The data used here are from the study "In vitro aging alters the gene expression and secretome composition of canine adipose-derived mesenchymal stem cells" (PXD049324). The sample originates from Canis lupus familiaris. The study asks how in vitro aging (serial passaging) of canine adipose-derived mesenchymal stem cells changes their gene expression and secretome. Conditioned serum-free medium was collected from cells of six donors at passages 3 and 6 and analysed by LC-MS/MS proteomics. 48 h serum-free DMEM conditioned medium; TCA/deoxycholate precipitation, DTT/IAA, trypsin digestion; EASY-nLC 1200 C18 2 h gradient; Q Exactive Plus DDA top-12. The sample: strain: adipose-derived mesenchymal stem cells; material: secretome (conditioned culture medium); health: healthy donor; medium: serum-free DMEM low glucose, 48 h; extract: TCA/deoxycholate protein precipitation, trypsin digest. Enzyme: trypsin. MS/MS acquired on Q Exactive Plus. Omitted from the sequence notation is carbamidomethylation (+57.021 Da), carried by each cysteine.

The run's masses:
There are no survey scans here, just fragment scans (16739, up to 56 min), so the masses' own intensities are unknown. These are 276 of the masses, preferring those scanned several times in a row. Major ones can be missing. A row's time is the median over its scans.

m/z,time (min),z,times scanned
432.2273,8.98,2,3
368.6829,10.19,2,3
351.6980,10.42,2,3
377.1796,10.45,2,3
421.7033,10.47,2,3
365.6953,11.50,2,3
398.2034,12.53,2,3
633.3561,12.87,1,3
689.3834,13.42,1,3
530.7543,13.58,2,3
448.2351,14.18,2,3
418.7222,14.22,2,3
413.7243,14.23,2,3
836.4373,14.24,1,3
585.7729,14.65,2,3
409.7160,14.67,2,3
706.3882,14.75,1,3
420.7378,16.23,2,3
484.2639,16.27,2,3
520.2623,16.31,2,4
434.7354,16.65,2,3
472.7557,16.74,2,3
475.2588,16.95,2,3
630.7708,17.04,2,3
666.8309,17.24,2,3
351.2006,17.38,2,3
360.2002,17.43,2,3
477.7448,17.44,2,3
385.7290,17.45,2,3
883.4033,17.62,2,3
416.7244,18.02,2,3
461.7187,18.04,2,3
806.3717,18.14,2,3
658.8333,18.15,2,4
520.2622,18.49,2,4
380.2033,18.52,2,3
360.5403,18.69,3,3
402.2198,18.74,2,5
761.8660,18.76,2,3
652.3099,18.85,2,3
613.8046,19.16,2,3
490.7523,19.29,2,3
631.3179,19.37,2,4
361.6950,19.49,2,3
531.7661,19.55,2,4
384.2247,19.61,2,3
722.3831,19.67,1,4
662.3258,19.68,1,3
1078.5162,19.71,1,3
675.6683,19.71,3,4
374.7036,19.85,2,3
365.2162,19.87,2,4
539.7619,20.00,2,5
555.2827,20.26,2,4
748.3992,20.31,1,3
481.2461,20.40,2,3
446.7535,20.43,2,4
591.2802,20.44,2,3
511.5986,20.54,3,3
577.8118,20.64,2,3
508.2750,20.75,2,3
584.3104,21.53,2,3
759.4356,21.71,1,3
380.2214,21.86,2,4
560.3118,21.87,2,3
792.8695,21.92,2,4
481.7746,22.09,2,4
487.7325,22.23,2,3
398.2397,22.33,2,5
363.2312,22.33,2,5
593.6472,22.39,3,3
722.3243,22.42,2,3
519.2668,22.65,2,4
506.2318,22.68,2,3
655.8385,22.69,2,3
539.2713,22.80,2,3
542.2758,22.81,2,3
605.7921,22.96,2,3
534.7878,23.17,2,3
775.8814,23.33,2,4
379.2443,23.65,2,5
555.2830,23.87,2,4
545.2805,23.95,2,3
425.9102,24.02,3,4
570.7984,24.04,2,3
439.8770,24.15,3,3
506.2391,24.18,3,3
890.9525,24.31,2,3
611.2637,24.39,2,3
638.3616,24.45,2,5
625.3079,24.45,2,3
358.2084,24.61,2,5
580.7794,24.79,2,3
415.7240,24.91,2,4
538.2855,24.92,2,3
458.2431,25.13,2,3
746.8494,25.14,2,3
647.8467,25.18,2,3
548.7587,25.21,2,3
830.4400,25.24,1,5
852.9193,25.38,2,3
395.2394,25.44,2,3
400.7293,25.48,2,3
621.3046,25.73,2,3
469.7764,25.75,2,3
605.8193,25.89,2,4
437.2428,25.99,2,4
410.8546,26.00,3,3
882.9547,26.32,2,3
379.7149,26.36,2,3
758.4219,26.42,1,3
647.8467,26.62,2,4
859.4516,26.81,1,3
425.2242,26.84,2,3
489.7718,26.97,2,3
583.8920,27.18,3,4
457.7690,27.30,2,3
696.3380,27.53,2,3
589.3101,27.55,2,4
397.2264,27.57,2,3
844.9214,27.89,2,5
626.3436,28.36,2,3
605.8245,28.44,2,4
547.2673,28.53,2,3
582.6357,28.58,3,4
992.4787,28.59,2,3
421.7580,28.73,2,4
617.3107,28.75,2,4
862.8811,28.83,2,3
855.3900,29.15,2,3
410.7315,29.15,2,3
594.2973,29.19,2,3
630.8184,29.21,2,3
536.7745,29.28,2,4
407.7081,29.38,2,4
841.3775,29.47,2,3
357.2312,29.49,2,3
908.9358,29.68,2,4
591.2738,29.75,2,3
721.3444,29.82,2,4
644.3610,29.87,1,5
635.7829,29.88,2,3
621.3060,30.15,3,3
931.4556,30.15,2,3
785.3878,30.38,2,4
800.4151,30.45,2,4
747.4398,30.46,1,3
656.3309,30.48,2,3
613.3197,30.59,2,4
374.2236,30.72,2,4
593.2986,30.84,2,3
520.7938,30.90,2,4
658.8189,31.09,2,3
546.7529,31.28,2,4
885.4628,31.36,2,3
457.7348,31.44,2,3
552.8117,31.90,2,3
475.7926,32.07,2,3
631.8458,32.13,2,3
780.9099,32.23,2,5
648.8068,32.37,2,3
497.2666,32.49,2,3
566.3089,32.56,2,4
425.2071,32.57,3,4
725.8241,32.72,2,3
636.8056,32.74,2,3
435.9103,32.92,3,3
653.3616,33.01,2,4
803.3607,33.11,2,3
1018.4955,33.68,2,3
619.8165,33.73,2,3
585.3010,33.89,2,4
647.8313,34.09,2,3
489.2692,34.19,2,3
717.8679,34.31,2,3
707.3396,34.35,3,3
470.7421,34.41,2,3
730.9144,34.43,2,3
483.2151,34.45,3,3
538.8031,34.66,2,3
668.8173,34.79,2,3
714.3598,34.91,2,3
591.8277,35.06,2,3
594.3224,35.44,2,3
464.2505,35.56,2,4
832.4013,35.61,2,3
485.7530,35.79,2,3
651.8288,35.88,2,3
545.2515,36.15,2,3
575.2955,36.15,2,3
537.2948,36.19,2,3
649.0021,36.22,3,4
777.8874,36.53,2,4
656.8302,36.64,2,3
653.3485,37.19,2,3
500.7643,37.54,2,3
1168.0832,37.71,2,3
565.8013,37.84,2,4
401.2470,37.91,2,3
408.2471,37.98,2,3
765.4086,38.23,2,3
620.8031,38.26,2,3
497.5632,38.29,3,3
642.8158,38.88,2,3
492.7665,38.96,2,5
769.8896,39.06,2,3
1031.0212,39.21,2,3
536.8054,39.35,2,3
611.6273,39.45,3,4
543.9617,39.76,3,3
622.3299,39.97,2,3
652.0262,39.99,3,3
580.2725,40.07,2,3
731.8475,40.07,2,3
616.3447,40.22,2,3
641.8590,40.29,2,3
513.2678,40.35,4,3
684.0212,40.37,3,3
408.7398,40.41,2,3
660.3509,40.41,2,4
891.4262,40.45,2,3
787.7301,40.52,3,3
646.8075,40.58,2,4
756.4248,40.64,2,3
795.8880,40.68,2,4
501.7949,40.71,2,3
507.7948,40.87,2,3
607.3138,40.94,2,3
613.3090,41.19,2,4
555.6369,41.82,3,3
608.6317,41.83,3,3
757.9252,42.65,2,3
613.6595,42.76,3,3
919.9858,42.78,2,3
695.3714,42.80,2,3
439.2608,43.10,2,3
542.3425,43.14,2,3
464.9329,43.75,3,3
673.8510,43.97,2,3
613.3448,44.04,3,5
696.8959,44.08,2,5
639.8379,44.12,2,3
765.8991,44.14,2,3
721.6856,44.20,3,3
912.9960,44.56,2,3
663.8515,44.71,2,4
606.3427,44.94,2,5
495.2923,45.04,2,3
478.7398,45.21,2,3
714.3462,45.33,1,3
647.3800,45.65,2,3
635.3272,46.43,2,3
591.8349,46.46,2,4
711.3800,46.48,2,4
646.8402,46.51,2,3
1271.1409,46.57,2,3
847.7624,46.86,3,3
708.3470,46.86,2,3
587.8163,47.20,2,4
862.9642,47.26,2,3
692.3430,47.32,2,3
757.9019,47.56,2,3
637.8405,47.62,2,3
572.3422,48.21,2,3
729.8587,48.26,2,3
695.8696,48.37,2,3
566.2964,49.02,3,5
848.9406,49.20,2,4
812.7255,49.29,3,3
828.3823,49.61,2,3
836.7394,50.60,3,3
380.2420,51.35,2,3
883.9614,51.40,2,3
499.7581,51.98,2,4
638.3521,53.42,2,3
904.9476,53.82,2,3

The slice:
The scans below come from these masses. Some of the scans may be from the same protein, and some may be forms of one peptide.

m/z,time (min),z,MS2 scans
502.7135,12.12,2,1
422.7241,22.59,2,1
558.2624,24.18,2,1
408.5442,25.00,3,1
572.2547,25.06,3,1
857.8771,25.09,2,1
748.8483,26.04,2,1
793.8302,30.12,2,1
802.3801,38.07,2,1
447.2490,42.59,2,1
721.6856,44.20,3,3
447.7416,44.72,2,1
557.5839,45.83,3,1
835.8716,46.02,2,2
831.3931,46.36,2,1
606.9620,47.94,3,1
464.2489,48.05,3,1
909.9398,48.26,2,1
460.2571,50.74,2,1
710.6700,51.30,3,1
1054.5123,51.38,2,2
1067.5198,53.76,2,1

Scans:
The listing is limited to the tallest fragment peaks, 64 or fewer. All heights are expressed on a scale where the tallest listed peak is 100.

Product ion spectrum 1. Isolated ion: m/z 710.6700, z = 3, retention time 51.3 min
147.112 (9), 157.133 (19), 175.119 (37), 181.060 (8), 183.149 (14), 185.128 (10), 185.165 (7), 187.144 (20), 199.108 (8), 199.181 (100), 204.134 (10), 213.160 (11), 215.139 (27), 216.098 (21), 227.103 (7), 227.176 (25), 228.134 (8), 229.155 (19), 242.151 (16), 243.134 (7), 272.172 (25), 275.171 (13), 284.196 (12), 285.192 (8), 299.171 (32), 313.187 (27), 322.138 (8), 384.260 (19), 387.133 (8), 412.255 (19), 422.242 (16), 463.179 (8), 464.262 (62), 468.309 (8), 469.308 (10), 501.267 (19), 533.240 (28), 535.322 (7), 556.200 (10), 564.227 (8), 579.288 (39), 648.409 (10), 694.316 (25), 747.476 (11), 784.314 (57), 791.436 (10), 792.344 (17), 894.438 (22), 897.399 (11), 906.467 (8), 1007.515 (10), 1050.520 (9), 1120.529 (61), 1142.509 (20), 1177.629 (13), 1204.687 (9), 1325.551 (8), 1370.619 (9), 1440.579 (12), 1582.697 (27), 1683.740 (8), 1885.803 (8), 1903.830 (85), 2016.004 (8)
Proposed peptide: IIGYTPDLDPETVDDAFAR + a sodium ion in place of a proton (+21.982 Da) (site open) - good
Assignments:
ion	m/z
a_2	199.181
y_17	1903.830
y_4	464.262
y_10	1120.529
y_5	579.288
y_1	175.119
y_14	1582.697
b_2	227.176
y_6	694.316
y_8	894.438
b_3	284.196
y_12	1370.619
internal-TP	199.108
y_15	1683.740
internal-PDLD(+21.98)	463.179
internal-GYT	322.138
internal-PE	227.103

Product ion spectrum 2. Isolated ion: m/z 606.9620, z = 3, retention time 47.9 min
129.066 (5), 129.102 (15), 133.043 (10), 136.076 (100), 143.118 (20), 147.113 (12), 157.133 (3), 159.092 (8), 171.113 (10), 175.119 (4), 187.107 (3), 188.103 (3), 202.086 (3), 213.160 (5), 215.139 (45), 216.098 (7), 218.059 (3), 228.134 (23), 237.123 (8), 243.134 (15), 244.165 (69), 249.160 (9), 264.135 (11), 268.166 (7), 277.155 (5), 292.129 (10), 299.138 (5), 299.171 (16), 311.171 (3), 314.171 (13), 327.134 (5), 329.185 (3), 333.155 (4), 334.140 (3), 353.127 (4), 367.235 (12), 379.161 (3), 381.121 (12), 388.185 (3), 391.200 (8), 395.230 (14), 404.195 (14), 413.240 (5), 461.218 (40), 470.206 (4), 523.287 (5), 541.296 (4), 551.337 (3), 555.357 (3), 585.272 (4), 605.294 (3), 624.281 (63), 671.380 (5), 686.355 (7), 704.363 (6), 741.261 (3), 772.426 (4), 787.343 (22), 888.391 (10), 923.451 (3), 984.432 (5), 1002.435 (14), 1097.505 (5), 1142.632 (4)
Proposed peptide: ELAVQYLNTYYGCPK - firm
Assignments:
ion	m/z
imm. Y	136.076
y_2	244.165
y_5	624.281
a_2	215.139
y_4	461.218
internal-VQ	228.134
y_6	787.343
internal-AV-CO	143.118
internal-AVQ	299.171
b_2	243.134
y_1-H2O	129.102
b_4-H2O	395.230
y_3	404.195
y_8	1002.435
b_3	314.171
y_1	147.113
internal-YGC	381.121
internal-QY-CO	264.135
internal-QY	292.129
internal-AV	171.113
imm. C(cam)	133.043
y_7	888.391
internal-YL-CO	249.160
internal-VQY	391.200
internal-NT	216.098
b_6-H2O	686.355
b_6	704.363
internal-YY	327.134
b_5-H2O	523.287
internal-YL	277.155
internal-YY-CO	299.138
b_4	413.240
y_9-H2O	1097.505
y_8-H2O	984.432
b_5	541.296
internal-GC	218.059
internal-NT-CO	188.103
internal-NTY	379.161

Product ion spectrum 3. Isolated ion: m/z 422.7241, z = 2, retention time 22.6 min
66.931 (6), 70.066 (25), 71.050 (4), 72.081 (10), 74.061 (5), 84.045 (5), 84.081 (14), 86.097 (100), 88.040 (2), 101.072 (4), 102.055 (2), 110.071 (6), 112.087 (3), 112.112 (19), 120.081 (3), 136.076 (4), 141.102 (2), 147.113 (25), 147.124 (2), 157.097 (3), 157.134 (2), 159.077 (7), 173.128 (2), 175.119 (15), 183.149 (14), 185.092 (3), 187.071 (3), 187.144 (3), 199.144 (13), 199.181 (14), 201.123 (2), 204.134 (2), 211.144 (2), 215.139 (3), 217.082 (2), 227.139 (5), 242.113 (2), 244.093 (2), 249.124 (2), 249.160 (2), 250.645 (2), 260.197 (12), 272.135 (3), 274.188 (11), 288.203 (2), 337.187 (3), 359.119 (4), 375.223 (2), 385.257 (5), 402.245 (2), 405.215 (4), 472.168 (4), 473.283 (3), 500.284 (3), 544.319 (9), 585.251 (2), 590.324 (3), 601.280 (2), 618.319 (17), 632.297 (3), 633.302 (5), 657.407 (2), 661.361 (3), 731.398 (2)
Proposed peptide: (+26.02)-LSQDDIK - speculative
Assignments:
ion	m/z
imm. L/I	86.097
y_1	147.113
a_1	112.112
imm. K-NH3	84.081
a_2	199.144
y_2	260.197
b_2	227.139
imm. Q-NH3	84.045
imm. Q	101.072
internal-QDD	359.119
b_3-H2O	337.187
imm. D	88.040
y_5-NH3	601.280
internal-QD	244.093
y_3	375.223
b_5	585.251

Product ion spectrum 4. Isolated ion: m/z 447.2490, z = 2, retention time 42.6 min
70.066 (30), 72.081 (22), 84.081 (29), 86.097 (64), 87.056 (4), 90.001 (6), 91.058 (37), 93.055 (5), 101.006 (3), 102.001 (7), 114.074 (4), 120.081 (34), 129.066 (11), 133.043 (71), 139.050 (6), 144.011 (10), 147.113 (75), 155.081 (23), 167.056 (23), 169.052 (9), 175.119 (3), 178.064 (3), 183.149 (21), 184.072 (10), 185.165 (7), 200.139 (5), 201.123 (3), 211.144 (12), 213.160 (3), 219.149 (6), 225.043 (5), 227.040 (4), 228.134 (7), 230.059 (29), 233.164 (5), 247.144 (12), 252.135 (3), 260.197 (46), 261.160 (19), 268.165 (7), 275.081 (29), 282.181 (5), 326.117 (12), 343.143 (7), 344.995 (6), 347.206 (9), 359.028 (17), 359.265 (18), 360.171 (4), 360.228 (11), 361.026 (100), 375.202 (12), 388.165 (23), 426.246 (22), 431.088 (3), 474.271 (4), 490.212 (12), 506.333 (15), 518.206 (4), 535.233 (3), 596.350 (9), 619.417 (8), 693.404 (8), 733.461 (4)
Proposed peptide: CNLFVLK - firm
Assignments:
ion	m/z
y_1	147.113
a_1	133.043
imm. L/I	86.097
y_2	260.197
imm. F	120.081
imm. K-NH3	84.081
b_2	275.081
b_3	388.165
imm. V	72.081
internal-LF	261.160
y_3	359.265
y_4	506.333
internal-FV	247.144
internal-NLF	375.202
internal-LFV	360.228
y_5	619.417
internal-VL-CO	185.165
internal-NL	228.134
internal-FV-CO	219.149
internal-LF-CO	233.164
internal-NL-CO	200.139
b_4-NH3	518.206
y_6	733.461
internal-NLFV	474.271
imm. N	87.056
a_3	360.171
internal-VL	213.160
b_4	535.233

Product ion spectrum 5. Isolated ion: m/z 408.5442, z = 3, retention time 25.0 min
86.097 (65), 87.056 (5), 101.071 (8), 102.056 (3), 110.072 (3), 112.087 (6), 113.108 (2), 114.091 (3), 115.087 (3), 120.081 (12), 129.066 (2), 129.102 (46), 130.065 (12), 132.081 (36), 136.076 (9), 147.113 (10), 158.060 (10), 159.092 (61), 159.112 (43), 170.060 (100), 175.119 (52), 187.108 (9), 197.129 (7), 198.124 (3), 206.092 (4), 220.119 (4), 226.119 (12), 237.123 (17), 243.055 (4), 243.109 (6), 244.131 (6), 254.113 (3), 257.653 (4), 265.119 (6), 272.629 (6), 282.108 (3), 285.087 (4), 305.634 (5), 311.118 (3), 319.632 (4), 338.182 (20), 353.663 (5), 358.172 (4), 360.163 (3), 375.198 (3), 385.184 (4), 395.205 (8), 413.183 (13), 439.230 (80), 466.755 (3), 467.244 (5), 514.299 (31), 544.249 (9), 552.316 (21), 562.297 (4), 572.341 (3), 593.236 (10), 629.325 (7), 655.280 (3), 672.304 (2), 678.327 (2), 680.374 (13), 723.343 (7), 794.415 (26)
Proposed peptide: WDKNQITYR - firm
Assignments:
ion	m/z
y_3	439.230
imm. L/I	86.097
imm. W	159.092
y_1	175.119
y_6	794.415
y_4	552.316
y_2	338.182
internal-TY-CO	237.123
y_5	680.374
b_3-NH3	413.183
imm. Y	136.076
b_4	544.249
imm. Q	101.071
b_4^2	272.629
internal-DK	244.131
internal-NQ	243.109
imm. R-NH3	112.087
internal-TY	265.119
imm. N	87.056
y_3^2	220.119
internal-DKN	358.172
b_5-NH3	655.280
b_5	672.304

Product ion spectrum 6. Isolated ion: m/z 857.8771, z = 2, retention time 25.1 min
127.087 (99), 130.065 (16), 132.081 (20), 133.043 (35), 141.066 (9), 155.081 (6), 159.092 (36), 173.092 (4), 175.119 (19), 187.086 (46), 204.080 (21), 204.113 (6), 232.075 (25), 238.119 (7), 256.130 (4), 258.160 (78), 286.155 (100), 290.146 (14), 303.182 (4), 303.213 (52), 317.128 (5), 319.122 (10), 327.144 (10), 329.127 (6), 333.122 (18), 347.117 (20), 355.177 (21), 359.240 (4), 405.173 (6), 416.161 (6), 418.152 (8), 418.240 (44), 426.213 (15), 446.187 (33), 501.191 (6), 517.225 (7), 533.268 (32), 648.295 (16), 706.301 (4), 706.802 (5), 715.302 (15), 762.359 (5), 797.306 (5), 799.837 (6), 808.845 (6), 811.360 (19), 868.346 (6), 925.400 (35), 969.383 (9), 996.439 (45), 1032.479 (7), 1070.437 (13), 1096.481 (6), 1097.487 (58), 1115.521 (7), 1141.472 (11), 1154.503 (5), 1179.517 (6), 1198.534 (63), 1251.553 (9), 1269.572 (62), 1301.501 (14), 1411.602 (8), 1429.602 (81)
Proposed peptide: VWCATTANYDDDRK - firm
Assignments:
ion	m/z
b_2	286.155
y_12	1429.602
a_2	258.160
y_10	1198.534
y_11	1269.572
y_9	1097.487
y_2	303.213
y_8	996.439
y_3	418.240
imm. W	159.092
imm. C(cam)	133.043
y_7	925.400
b_3	446.187
y_4	533.268
internal-CA	232.075
internal-CA-CO	204.080
internal-WC	347.117
y_6	811.360
internal-CAT	333.122
y_5	648.295
y_12^2	715.302
internal-WC-CO	319.122
y_11-H2O	1251.553
y_12-H2O	1411.602
internal-WCA	418.152
b_4	517.225
internal-AT-H2O	155.081
y_13-NH3^2	799.837
y_12-H2O^2+i	706.802
y_12-H2O^2	706.301
internal-AT	173.092

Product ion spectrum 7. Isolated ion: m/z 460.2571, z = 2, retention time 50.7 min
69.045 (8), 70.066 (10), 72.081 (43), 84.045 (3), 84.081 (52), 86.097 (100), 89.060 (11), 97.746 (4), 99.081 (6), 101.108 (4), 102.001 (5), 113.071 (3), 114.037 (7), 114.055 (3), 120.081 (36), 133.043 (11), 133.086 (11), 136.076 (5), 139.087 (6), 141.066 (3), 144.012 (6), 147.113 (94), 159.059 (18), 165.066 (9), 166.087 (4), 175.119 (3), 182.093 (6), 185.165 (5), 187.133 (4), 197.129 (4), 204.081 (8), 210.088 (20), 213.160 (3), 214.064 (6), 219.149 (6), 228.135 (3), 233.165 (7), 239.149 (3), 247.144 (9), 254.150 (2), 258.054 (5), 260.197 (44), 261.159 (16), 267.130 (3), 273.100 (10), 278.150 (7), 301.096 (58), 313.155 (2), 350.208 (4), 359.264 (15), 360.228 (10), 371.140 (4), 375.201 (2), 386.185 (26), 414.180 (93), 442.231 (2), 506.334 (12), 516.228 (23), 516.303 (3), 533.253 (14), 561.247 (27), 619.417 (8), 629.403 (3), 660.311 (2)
Relative to scan 4, the neutral mass is about 26.02 Da heavier. The peaks in common include scan 4's y_1, y_2, y_3, y_4 and y_5. Shifted by that mass: that scan's b_2 to 301.096, b_3 to 414.180, b_4 to 561.247.
Proposed peptide: (+26.02)-CNLFVLK - good
Assignments:
ion	m/z
imm. L/I	86.097
y_1	147.113
b_3	414.180
b_2	301.096
imm. K-NH3	84.081
y_2	260.197
imm. V	72.081
imm. F	120.081
b_4	561.247
a_3	386.185
a_1	159.059
internal-LF	261.159
y_3	359.264
a_4	533.253
y_4	506.334
imm. C(cam)	133.043
internal-LFV	360.228
a_2	273.100
internal-FV	247.144
y_5	619.417
internal-LF-CO	233.165
internal-FV-CO	219.149
internal-VL-CO	185.165
imm. K	101.108
internal-VL	213.160
internal-NL	228.135
b_5	660.311
internal-NLF	375.201

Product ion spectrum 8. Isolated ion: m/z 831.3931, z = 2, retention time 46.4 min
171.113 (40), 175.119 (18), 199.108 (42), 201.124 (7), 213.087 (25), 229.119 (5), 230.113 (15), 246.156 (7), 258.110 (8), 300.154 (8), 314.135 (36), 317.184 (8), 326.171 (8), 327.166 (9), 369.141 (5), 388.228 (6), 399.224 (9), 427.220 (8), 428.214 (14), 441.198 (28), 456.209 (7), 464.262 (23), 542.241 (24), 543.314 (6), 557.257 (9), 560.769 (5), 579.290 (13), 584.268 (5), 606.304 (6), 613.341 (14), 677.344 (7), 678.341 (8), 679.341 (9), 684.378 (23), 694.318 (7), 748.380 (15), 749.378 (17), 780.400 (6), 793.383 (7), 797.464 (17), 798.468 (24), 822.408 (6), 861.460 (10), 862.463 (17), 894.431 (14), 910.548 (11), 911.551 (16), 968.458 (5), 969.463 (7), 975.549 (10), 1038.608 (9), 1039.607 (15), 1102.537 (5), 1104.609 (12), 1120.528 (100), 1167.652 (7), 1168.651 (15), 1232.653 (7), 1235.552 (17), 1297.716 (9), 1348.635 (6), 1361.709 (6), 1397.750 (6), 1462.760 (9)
Relative to scan 1, the neutral mass is about 468.22 Da lighter. Shared peaks include that scan's y_1, y_4, y_5, y_6, y_8 and y_10.
Proposed peptide: TPDLDPETVDDAFAR - good
Assignments:
ion	m/z
y_10	1120.528
b_2	199.108
a_2	171.113
b_3	314.135
internal-PDLD	441.198
internal-PD	213.087
b_5	542.241
y_4	464.262
y_1	175.119
y_11	1235.552
y_8	894.431
y_5	579.290
a_4	399.224
internal-PDL	326.171
b_4	427.220
y_6	694.318
y_7	793.383
internal-TV	201.124
y_2	246.156
y_12	1348.635
internal-DL	229.119
b_9	968.458
y_10^2	560.769

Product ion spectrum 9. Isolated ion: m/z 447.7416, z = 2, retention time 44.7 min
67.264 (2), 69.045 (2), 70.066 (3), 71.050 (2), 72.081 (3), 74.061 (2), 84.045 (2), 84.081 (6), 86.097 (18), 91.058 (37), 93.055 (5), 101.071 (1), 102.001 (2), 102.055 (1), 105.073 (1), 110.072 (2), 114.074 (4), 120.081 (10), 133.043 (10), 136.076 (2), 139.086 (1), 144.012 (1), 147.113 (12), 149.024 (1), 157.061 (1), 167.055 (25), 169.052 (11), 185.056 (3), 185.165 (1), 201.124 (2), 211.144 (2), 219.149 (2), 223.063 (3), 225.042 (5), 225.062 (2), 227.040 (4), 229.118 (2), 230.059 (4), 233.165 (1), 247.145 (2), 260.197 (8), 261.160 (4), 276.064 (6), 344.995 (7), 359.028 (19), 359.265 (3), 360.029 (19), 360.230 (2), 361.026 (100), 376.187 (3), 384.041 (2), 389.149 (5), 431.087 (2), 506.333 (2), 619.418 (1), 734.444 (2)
Compared with scan 4, this peptide measures about 0.99 Da heavier. The peaks in common include that scan's y_1, y_2, y_3, y_4 and y_5. Moved by the same mass: scan 4's b_2 to 276.064, b_3 to 389.149, y_6 to 734.444.
Proposed peptide: CN(+0.98)LFVLK - good
Assignments:
ion	m/z
imm. L/I	86.097
y_1	147.113
imm. F	120.081
a_1	133.043
y_2	260.197
imm. K-NH3	84.081
b_2	276.064
b_3	389.149
internal-N(+0.98)LF	376.187
y_3	359.265
imm. V	72.081
y_4	506.333
internal-LFV	360.230
y_6	734.444
y_5	619.418

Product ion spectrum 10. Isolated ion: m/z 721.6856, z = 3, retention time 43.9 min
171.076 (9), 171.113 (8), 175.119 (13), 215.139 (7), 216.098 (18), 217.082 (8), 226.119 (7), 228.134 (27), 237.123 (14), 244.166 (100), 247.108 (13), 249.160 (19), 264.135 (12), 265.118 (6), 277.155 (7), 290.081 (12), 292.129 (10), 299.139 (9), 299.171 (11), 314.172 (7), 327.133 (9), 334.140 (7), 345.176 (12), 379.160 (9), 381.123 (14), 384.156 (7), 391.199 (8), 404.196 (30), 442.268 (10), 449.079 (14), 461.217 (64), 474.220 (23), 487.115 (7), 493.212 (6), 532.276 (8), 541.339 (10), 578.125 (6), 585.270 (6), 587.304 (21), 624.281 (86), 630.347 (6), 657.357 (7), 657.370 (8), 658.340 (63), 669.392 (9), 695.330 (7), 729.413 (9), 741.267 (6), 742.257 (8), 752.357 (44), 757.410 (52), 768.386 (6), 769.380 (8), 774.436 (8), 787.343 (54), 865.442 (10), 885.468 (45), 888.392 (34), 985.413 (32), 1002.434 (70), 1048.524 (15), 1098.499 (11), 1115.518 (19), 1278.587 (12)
Compared with scan 2, this peptide measures about 344.17 Da heavier. Shared peaks include that scan's y_2, y_3, y_4, y_5, y_6, y_7 and y_8. Shifted by that mass: that scan's b_2 to 587.304 (b_5 here), b_3 to 658.340 (b_6 here), b_4 to 757.410 (b_7 here), b_5 to 885.468 (b_8 here), b_6 to 1048.524 (b_9 here).
Proposed peptide: TDKELAVQYLNTYYGCPK - firm
Assignments:
ion	m/z
y_2	244.166
y_5	624.281
y_8	1002.434
y_4	461.217
b_6	658.340
y_6	787.343
b_7	757.410
b_8	885.468
y_7	888.392
y_8-NH3	985.413
y_3	404.196
internal-VQ	228.134
b_4	474.220
b_5	587.304
y_9	1115.518
internal-YL-CO	249.160
internal-NT	216.098
b_9	1048.524
internal-TY-CO	237.123
internal-YGC	381.123
internal-TY-H2O	247.108
b_3	345.176
y_10	1278.587
internal-QY-CO	264.135
internal-AVQ	299.171
y_9-NH3	1098.499
internal-QY	292.129
internal-KELA	442.268
a_7	729.413
internal-NTY	379.160
internal-YY	327.133
internal-YY-CO	299.139
b_2	217.082
internal-AV	171.113
internal-VQY	391.199
internal-ELA	314.172
internal-YL	277.155
internal-YYG	384.156
internal-TY	265.118
a_6	630.347
y_8-NH3^2	493.212

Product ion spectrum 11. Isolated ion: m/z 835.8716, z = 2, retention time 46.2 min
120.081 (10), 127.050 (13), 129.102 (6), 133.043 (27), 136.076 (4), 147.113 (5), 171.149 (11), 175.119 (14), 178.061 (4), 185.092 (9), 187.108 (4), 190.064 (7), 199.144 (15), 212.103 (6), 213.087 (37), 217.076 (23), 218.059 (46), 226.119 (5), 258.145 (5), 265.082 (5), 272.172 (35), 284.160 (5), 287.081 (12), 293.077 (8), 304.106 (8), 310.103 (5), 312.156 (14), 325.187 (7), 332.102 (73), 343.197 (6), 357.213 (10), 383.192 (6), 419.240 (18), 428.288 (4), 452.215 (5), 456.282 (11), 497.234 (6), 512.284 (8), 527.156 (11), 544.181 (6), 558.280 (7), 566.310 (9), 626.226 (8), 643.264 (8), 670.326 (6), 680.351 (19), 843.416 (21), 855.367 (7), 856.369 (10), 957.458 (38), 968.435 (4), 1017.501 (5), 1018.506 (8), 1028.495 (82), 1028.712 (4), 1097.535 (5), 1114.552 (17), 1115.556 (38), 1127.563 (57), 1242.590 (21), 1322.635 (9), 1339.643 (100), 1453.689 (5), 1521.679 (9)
Proposed peptide: CGNPDVANYNFFPR - firm
Assignments:
ion	m/z
y_11	1339.643
y_8	1028.495
b_3	332.102
y_9	1127.563
b_2	218.059
y_7	957.458
internal-PD	213.087
y_2	272.172
a_1	133.043
y_6	843.416
y_10	1242.590
y_5	680.351
y_3	419.240
internal-PDV	312.156
y_1	175.119
b_5-NH3	527.156
imm. F	120.081
y_4	566.310
internal-PD-CO	185.092
a_3	304.106
b_6-NH3	626.226
a_2	190.064
b_5	544.181
internal-PDVAN	497.234
internal-PDVA	383.192
y_11^2	670.326
internal-NP	212.103
y_12	1453.689
imm. Y	136.076

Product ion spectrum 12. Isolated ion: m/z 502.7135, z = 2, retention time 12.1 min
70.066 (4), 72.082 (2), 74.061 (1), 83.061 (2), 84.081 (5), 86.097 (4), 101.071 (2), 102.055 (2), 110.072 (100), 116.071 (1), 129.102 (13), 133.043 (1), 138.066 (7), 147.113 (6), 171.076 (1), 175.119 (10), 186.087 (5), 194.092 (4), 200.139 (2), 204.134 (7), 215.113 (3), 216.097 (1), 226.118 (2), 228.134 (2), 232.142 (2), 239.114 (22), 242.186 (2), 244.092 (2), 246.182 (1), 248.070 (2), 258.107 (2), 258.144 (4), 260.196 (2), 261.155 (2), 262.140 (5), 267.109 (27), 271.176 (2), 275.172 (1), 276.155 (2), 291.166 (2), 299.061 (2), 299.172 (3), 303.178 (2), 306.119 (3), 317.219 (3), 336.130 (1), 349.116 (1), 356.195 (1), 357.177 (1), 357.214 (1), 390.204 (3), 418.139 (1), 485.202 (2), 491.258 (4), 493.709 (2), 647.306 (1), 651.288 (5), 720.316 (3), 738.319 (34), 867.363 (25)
Proposed peptide: HESCTSAGR - firm
Assignments:
ion	m/z
imm. H	110.072
y_7	738.319
b_2	267.109
y_8	867.363
a_2	239.114
y_1	175.119
y_6	651.288
y_5	491.258
y_2-NH3	215.113
y_7-H2O	720.316
y_2	232.142
y_3	303.178
precursor-H2O^2	493.709
imm. E	102.055
internal-SC	248.070
internal-SCT	349.116
internal-SAG	216.097
imm. C(cam)	133.043
b_3-H2O	336.130
imm. T	74.061

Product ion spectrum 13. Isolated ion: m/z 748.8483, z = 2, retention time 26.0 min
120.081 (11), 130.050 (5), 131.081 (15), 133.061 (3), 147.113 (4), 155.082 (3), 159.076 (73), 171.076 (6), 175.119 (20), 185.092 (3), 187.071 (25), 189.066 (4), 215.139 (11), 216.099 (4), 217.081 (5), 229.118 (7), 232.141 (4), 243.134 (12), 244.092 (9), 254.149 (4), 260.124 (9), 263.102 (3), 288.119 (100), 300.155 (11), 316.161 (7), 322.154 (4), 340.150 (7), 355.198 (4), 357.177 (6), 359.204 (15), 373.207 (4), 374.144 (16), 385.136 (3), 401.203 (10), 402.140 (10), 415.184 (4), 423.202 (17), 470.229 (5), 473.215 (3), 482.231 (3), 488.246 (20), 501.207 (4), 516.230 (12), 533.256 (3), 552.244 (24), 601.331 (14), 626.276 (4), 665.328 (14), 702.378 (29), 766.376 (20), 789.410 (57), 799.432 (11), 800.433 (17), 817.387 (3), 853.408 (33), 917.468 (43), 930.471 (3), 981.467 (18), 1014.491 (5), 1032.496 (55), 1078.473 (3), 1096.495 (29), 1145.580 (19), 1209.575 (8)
Proposed peptide: TGELDQSTIETM(+15.99)R - firm
Assignments:
ion	m/z
b_3	288.119
b_2	159.076
y_7-CH4SO	789.410
y_9-CH4SO	1032.496
y_8-CH4SO	917.468
y_7	853.408
y_6-CH4SO	702.378
y_9	1096.495
internal-GE	187.071
y_4	552.244
y_1	175.119
y_4-CH4SO	488.246
y_6	766.376
y_10-CH4SO	1145.580
y_8	981.467
y_3	423.202
y_3-CH4SO	359.204
a_2	131.081
y_5	665.328
y_5-CH4SO	601.331
internal-EL	243.134
b_5	516.230
internal-TI	215.139
internal-GEL	300.155
b_4	401.203
internal-DQ	244.092
a_3	260.124
y_10	1209.575
internal-LD	229.118
internal-LDQ	357.177
internal-QS	216.099
internal-GELD	415.184
y_2	322.154
a_4	373.207
b_6-H2O	626.276
y_8-H2O^2	482.231
y_9-H2O	1078.473

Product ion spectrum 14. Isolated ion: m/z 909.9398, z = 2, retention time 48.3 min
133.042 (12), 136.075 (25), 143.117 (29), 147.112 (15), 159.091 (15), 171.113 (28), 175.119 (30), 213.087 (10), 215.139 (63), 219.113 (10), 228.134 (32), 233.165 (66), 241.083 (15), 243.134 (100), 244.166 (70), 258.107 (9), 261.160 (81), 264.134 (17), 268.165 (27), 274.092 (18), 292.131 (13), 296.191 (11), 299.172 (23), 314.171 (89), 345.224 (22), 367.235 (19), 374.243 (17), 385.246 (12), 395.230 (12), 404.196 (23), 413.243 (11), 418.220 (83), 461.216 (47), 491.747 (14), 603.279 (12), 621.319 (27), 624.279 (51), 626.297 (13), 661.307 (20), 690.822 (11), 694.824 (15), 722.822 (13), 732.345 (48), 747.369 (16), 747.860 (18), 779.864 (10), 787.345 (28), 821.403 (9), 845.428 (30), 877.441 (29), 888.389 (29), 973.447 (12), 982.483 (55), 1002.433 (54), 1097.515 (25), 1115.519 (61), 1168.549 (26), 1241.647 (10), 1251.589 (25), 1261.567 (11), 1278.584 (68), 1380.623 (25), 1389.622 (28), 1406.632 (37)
The same neutral mass as scan 2, in a different charge state and at about the same time. The peaks in common include that scan's y_1, y_2, y_3, y_4, y_5, y_6, y_7 and y_8.
Proposed peptide: ELAVQYLNTYYGCPK - firm
Assignments:
ion	m/z
b_2	243.134
b_3	314.171
y_2	244.166
y_10	1278.584
a_2	215.139
y_9	1115.519
y_8	1002.433
y_5	624.279
y_4	461.216
y_11	1406.632
internal-VQ	228.134
y_14^2	845.428
internal-AV-CO	143.117
y_7	888.389
internal-AV	171.113
y_11-NH3	1389.622
y_6	787.345
y_9-H2O	1097.515
imm. Y	136.075
y_3	404.196
internal-AVQ	299.172
internal-QY-CO	264.134
y_1	147.112
y_11-H2O^2	694.824
internal-QY	292.131
b_4-H2O	395.230
a_4	385.246
imm. C(cam)	133.042
y_10-NH3	1261.567
b_4	413.243
y_13-H2O^2	779.864

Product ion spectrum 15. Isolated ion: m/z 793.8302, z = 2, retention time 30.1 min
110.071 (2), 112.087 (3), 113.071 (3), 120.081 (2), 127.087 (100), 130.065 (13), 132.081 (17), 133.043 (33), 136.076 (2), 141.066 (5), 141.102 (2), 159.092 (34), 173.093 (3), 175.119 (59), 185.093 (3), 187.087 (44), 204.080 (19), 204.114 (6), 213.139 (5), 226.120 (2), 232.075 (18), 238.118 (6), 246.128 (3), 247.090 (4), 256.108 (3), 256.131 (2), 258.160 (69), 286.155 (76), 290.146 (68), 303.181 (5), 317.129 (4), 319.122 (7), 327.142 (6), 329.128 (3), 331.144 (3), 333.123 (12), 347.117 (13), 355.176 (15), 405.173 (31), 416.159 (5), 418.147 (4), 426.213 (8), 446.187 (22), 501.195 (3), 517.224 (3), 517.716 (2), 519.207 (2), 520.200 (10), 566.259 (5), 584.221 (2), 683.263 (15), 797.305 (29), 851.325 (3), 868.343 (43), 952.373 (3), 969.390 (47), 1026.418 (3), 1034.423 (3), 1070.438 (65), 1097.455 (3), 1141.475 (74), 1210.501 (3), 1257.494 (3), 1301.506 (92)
Compared with scan 6, this peptide measures about 128.09 Da lighter. Shared peaks include scan 6's b_2, b_3 and b_4. Shifted by that mass: scan 6's y_2 to 175.119 (y_1 here), y_3 to 290.146 (y_2 here), y_4 to 405.173 (y_3 here), y_5 to 520.200 (y_4 here), y_6 to 683.263 (y_5 here).
Proposed peptide: VWCATTANYDDDR - firm
Assignments:
ion	m/z
y_11	1301.506
b_2	286.155
y_10	1141.475
a_2	258.160
y_2	290.146
y_9	1070.438
y_1	175.119
y_8	969.390
y_7	868.343
imm. W	159.092
imm. C(cam)	133.043
y_3	405.173
y_6	797.305
b_3	446.187
internal-CA-CO	204.080
internal-CA	232.075
y_5	683.263
internal-WC	347.117
internal-CAT	333.123
y_4	520.200
internal-WC-CO	319.122
y_7-NH3	851.325
imm. R-NH3	112.087
y_8-NH3	952.373
internal-AT	173.093
b_4	517.224
imm. Y	136.076

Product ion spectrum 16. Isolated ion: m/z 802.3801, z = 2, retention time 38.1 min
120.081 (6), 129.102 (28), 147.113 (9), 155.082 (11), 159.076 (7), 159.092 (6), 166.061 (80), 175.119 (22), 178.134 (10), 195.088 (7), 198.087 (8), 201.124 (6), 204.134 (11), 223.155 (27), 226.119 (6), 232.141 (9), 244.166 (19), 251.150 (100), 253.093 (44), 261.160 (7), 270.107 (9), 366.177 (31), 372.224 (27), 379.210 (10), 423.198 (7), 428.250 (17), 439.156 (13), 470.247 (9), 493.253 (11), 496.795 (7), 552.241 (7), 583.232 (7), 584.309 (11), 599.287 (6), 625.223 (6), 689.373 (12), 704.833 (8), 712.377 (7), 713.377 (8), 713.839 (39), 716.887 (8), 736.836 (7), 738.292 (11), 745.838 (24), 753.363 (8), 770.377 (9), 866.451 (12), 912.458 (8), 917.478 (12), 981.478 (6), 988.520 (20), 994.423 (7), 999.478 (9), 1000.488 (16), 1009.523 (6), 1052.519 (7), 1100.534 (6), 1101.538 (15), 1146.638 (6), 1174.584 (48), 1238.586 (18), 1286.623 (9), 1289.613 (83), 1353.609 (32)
Proposed peptide: IHDGEADIM(+15.99)INFGR - firm
Assignments:
ion	m/z
b_2	251.150
y_12-CH4SO	1289.613
y_11-CH4SO	1174.584
y_13-CH4SO^2	713.839
y_12	1353.609
b_3	366.177
a_2	223.155
y_13^2	745.838
y_1	175.119
y_9-CH4SO	988.520
y_11	1238.586
internal-HDGE	439.156
y_6-CH4SO	689.373
y_7	866.451
y_8-CH4SO	917.478
y_4	493.253
y_3	379.210
precursor-CH4SO^2	770.377
y_2	232.141
y_6	753.363
b_4	423.198
y_13-H2O^2	736.836
y_9	1052.519
b_5	552.241
imm. F	120.081
y_8	981.478

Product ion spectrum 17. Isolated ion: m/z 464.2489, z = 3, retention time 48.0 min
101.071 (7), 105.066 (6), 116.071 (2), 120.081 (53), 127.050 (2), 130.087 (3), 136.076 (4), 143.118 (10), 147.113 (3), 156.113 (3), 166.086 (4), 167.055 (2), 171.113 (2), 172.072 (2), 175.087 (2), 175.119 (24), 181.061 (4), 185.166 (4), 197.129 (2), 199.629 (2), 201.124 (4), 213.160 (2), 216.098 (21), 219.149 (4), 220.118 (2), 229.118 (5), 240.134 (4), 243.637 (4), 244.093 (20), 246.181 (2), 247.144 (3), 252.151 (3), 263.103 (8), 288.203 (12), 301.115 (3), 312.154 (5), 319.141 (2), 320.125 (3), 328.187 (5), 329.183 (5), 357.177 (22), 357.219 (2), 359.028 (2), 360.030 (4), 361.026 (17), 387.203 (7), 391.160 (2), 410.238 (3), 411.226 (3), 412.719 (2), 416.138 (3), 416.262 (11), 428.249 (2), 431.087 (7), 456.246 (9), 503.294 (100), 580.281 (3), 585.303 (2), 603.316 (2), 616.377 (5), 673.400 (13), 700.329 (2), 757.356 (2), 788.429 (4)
Proposed peptide: QDIVFDGISQIR - firm
Assignments:
ion	m/z
y_4	503.294
imm. F	120.081
y_1	175.119
b_3	357.177
a_2	216.098
b_2	244.093
y_6	673.400
y_2	288.203
y_3	416.262
internal-GI-CO	143.118
b_4	456.246
internal-FD	263.103
a_1	101.071
internal-DI	229.118
a_3	329.183
y_5	616.377
internal-DIV	328.187
internal-IS	201.124
internal-VF-CO	219.149
y_7	788.429
y_4-NH3^2	243.637
internal-IV-CO	185.166
internal-VF	247.144
internal-FDG	320.125
y_4^2	252.151
internal-GI	171.113
a_4	428.249
b_5-H2O	585.303
internal-IV	213.160
b_6-H2O	700.329
b_7-H2O	757.356
b_5	603.316

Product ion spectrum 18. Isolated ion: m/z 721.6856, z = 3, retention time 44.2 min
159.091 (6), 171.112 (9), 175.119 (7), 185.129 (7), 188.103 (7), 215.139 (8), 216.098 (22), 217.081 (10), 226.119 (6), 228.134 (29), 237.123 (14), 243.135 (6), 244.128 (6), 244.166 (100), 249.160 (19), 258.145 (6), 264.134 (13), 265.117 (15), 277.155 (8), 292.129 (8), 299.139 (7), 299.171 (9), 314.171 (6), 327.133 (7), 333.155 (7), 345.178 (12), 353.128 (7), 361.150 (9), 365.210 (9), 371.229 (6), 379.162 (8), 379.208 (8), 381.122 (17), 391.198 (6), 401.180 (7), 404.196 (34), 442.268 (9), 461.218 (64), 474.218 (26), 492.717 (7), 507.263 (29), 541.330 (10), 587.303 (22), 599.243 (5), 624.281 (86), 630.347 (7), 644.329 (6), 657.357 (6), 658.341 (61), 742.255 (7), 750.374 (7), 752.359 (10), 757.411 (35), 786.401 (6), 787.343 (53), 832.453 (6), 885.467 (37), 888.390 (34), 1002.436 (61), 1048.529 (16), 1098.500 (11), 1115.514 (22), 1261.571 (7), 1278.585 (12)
The same precursor as scan 10 and at about the same time. Shared peaks include scan 10's y_3, y_4, y_5, y_6, y_7, y_8, y_9 and y_10.
Proposed peptide: TDKELAVQYLNTYYGCPK - firm
Assignments:
ion	m/z
y_2	244.166
y_5	624.281
y_4	461.218
b_6	658.341
y_8	1002.436
y_6	787.343
b_8	885.467
b_7	757.411
y_7	888.390
y_3	404.196
internal-VQ	228.134
b_4	474.218
y_9	1115.514
internal-NT	216.098
b_5	587.303
internal-YL-CO	249.160
internal-YGC	381.122
b_9	1048.529
internal-TY	265.117
internal-TY-CO	237.123
internal-QY-CO	264.134
b_3	345.178
y_10	1278.585
y_9-NH3	1098.500
b_2	217.081
internal-AV	171.112
internal-NTY-H2O	361.150
internal-KELA	442.268
internal-AVQ	299.171
internal-YL	277.155
b_7^2	379.208
internal-QY	292.129
internal-EL-CO	215.139
internal-NTY	379.162
internal-YY	327.133
a_6	630.347
y_8-H2O^2	492.717
internal-NT-CO	188.103
internal-LA	185.129
internal-YY-CO	299.139
internal-ELA	314.171
internal-EL	243.135
internal-KEL	371.229
internal-VQY	391.198
internal-KE	258.145
internal-DK	244.128

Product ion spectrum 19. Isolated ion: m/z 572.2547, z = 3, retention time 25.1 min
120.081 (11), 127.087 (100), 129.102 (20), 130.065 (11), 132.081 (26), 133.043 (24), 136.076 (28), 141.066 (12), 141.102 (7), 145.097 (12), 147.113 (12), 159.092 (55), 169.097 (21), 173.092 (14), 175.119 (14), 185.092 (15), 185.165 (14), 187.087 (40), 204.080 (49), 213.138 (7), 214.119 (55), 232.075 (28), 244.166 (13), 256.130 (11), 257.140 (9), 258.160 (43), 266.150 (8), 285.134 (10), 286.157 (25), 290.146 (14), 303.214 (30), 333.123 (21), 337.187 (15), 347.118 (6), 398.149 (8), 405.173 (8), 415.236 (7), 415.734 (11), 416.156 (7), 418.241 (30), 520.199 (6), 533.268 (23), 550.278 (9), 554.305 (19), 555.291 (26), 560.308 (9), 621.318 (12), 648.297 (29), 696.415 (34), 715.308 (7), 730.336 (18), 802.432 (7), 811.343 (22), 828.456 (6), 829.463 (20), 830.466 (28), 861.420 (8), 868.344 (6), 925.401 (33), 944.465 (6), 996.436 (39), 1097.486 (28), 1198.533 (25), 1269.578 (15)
Same neutral mass as scan 6, in a different charge state and at about the same time. The peaks in common include scan 6's y_4, y_5, y_7, y_8, y_9, y_10, y_11 and y_12^2.
Proposed peptide: VWCATTANYDDDRK - firm
Assignments:
ion	m/z
imm. W	159.092
a_2	258.160
y_8	996.436
y_7	925.401
y_3	418.241
y_2	303.214
y_5	648.297
imm. Y	136.076
y_9	1097.486
b_2	286.157
y_10	1198.533
imm. C(cam)	133.043
y_4	533.268
internal-CAT	333.123
y_1-H2O	129.102
y_11	1269.578
y_1	147.113
y_12^2	715.308

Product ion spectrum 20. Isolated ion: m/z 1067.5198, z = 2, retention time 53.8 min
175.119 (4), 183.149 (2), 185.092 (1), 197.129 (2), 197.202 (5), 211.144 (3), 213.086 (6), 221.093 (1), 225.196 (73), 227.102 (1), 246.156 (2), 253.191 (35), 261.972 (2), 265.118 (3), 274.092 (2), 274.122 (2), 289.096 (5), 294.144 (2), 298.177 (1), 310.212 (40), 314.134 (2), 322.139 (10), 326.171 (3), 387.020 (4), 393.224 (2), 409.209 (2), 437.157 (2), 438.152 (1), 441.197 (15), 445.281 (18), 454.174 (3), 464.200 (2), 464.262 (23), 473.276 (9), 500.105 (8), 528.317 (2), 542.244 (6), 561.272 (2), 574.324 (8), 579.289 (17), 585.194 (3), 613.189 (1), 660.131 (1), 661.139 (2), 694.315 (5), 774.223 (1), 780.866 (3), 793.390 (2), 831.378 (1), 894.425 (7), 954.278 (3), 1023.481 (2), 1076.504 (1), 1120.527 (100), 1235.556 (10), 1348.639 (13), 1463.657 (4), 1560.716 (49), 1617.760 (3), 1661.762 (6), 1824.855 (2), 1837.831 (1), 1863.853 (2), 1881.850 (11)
Relative to scan 1, this peptide measures about 4.04 Da heavier. Recurring here: that scan's y_1, y_4, y_5, y_6, y_8 and y_10.
Proposed peptide: (+26.02)-IIGYTPDLDPETVDDAFAR - good
Assignments:
ion	m/z
y_10	1120.527
a_2	225.196
y_14	1560.716
b_3	310.212
b_2	253.191
y_4	464.262
a_4	445.281
y_5	579.289
internal-PDLD	441.197
y_12	1348.639
y_17	1881.850
internal-GYT	322.139
y_11	1235.556
b_4	473.276
b_5	574.324
y_8	894.425
internal-PD	213.086
internal-PETVD	542.244
y_15	1661.762
y_6	694.315
y_1	175.119
y_13	1463.657
internal-PDL	326.171
internal-YT	265.118
y_14^2	780.866
y_7	793.390
internal-TPD	314.134
y_3	393.224
y_17-H2O	1863.853
y_9	1023.481
y_2	246.156
internal-PD-CO	185.092
internal-PE	227.102
internal-GY	221.093

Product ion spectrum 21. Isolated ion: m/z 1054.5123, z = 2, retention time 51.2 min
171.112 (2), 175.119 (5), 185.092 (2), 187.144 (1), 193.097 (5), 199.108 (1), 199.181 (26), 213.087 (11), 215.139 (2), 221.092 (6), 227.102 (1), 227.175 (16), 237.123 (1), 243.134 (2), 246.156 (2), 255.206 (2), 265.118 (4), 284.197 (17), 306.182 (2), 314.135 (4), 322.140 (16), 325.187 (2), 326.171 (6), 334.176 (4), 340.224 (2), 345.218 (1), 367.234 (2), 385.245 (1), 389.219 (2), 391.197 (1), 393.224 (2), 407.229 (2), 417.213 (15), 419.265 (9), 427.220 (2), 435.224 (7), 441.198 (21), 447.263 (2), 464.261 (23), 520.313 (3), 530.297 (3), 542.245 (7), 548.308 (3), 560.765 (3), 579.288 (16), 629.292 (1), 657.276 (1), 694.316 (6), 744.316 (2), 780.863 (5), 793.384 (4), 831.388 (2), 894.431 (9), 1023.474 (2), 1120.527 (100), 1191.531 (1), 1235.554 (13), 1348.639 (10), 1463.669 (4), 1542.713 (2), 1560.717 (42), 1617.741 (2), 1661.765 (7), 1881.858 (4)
Compared with scan 1, this peptide measures about 21.98 Da lighter. Recurring here: that scan's b_2, b_3, y_1, y_4, y_5, y_6, y_8 and y_10. Shifted by that mass: that scan's y_12 to 1348.639, y_14 to 1560.717, y_15 to 1661.765, y_17 to 1881.858.
Proposed peptide: IIGYTPDLDPETVDDAFAR - firm
Assignments:
ion	m/z
y_10	1120.527
y_14	1560.717
a_2	199.181
y_4	464.261
internal-PDLD	441.198
b_3	284.197
y_5	579.288
b_2	227.175
internal-GYT	322.140
y_11	1235.554
internal-PD	213.087
y_12	1348.639
y_8	894.431
a_4	419.265
internal-PETVD	542.245
y_15	1661.765
internal-IGYT	435.224
internal-GY	221.092
y_6	694.316
internal-PDL	326.171
internal-GY-CO	193.097
y_14^2	780.863
y_1	175.119
internal-YT	265.118
y_13	1463.669
internal-IGY	334.176
y_7	793.384
internal-TPD	314.135
y_17	1881.858
y_10^2	560.765
b_5-H2O	530.297
b_5	548.308
a_5	520.313
internal-TPDL	427.220
y_9	1023.474
internal-PD-CO	185.092
y_15^2	831.388
y_3	393.224
y_2	246.156
b_4	447.263
internal-IG	171.112
y_14-H2O	1542.713
internal-PE	227.102
internal-TP	199.108
internal-YT-CO	237.123
internal-PETVDD	657.276

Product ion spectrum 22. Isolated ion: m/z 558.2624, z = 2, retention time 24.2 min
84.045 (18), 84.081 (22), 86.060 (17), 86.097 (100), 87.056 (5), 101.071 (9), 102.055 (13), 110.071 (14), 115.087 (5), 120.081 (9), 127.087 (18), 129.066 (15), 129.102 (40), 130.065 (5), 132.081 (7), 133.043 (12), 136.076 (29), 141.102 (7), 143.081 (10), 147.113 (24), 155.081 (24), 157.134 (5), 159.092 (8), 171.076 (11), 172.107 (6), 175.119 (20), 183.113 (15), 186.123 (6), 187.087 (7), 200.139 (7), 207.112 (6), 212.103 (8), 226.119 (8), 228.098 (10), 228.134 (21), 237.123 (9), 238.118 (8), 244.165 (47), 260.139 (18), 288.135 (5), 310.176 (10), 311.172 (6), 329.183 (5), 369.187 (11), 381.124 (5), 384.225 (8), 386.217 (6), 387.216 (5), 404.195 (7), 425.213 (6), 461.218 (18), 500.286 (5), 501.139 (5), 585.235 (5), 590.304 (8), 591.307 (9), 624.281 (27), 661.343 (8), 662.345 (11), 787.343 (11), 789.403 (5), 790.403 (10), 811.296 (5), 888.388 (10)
Relative to scan 2, this peptide measures about 703.35 Da lighter. Recurring here: that scan's y_1, y_2, y_3, y_4, y_5, y_6 and y_7.
Proposed peptide: LNTYYGCPK - firm
Assignments:
ion	m/z
imm. L/I	86.097
y_2	244.165
y_1-H2O	129.102
imm. Y	136.076
y_5	624.281
y_1	147.113
imm. K-NH3	84.081
b_2	228.134
y_4	461.218
imm. C(cam)	133.043
y_6	787.343
y_7	888.388
y_3	404.195
a_2	200.139
b_3-H2O	311.172
imm. N	87.056
b_3	329.183
internal-YGC	381.124

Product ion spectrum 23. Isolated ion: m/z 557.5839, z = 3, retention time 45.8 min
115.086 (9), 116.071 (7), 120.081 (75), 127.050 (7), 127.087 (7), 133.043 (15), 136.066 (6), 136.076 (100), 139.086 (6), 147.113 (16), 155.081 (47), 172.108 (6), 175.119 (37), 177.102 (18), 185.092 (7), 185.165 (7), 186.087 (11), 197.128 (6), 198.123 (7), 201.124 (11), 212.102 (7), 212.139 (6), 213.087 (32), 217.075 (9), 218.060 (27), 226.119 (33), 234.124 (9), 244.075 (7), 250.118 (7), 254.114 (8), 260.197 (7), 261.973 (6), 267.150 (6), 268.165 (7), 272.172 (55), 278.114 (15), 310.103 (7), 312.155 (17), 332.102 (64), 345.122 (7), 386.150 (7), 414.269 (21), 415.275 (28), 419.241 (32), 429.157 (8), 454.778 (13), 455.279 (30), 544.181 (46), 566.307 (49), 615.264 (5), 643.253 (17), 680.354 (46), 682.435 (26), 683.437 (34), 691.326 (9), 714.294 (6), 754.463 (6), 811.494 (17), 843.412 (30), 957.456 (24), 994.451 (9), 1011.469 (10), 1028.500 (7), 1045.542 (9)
The same neutral mass as scan 11, in a different charge state and at about the same time. Shared peaks include that scan's y_1, y_2, y_3, y_4, y_5, y_6, y_7 and y_8.
Proposed peptide: CGNPDVANYNFFPR - firm
Assignments:
ion	m/z
imm. Y	136.076
imm. F	120.081
b_3	332.102
y_2	272.172
y_4	566.307
y_5	680.354
b_5	544.181
y_1	175.119
y_3	419.241
internal-PD	213.087
y_6	843.412
b_2	218.060
y_7	957.456
internal-PDV	312.155
b_6	643.253
a_1	133.043
internal-NY	278.114
internal-AN	186.087
y_8-NH3	1011.469
b_4	429.157
internal-NP	212.102
internal-NY-CO	250.118
y_8	1028.500
internal-PD-CO	185.092
b_7	714.294

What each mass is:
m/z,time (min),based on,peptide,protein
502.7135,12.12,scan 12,HESCTSAGR,72 kDa type IV collagenase (A0A8C0S3U9)
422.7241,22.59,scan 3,(+26.02)-LSQDDIK (only a guess),"72 kDa type IV collagenase (A0A8C0S3U9), if the peptide is right"
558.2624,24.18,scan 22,LNTYYGCPK,72 kDa type IV collagenase (A0A8C0S3U9)
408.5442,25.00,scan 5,WDKNQITYR,72 kDa type IV collagenase (A0A8C0S3U9)
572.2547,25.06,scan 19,VWCATTANYDDDRK,72 kDa type IV collagenase (A0A8C0S3U9)
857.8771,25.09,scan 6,VWCATTANYDDDRK,72 kDa type IV collagenase (A0A8C0S3U9)
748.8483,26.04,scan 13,TGELDQSTIETM(+15.99)R,72 kDa type IV collagenase (A0A8C0S3U9)
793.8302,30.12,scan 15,VWCATTANYDDDR,72 kDa type IV collagenase (A0A8C0S3U9)
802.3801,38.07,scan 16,IHDGEADIM(+15.99)INFGR,72 kDa type IV collagenase (A0A8C0S3U9)
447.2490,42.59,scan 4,CNLFVLK,72 kDa type IV collagenase (A0A8C0S3U9)
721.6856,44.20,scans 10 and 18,TDKELAVQYLNTYYGCPK,72 kDa type IV collagenase (A0A8C0S3U9)
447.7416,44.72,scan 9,CN(+0.98)LFVLK,72 kDa type IV collagenase (A0A8C0S3U9)
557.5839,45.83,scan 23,CGNPDVANYNFFPR,72 kDa type IV collagenase (A0A8C0S3U9)
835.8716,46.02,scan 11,CGNPDVANYNFFPR,72 kDa type IV collagenase (A0A8C0S3U9)
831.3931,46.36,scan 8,TPDLDPETVDDAFAR,72 kDa type IV collagenase (A0A8C0S3U9)
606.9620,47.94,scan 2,ELAVQYLNTYYGCPK,72 kDa type IV collagenase (A0A8C0S3U9)
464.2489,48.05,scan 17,QDIVFDGISQIR,72 kDa type IV collagenase (A0A8C0S3U9)
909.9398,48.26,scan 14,ELAVQYLNTYYGCPK,72 kDa type IV collagenase (A0A8C0S3U9)
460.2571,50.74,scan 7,(+26.02)-CNLFVLK,72 kDa type IV collagenase (A0A8C0S3U9)
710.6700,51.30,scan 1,"IIGYTPDLDPETVDDAFAR, carrying a sodium ion in place of a proton (+21.982 Da) at an undetermined site",72 kDa type IV collagenase (A0A8C0S3U9)
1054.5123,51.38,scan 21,IIGYTPDLDPETVDDAFAR,72 kDa type IV collagenase (A0A8C0S3U9)
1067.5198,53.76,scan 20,(+26.02)-IIGYTPDLDPETVDDAFAR,72 kDa type IV collagenase (A0A8C0S3U9)

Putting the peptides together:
- Scans 1, 2, 4, 5, 6, 7, 8, 9, 10, 11, 12, 13, 14, 15, 16, 17, 18, 19, 20, 21, 22 and 23: 14 peptides of 72 kDa type IV collagenase (A0A8C0S3U9). These scans cover residues 330-347, 350-356, 371-383, 387-400, 404-431, 447-460, 645-653, 658-671 and 756-767 of its 945 residues. Scan 3 may belong here too.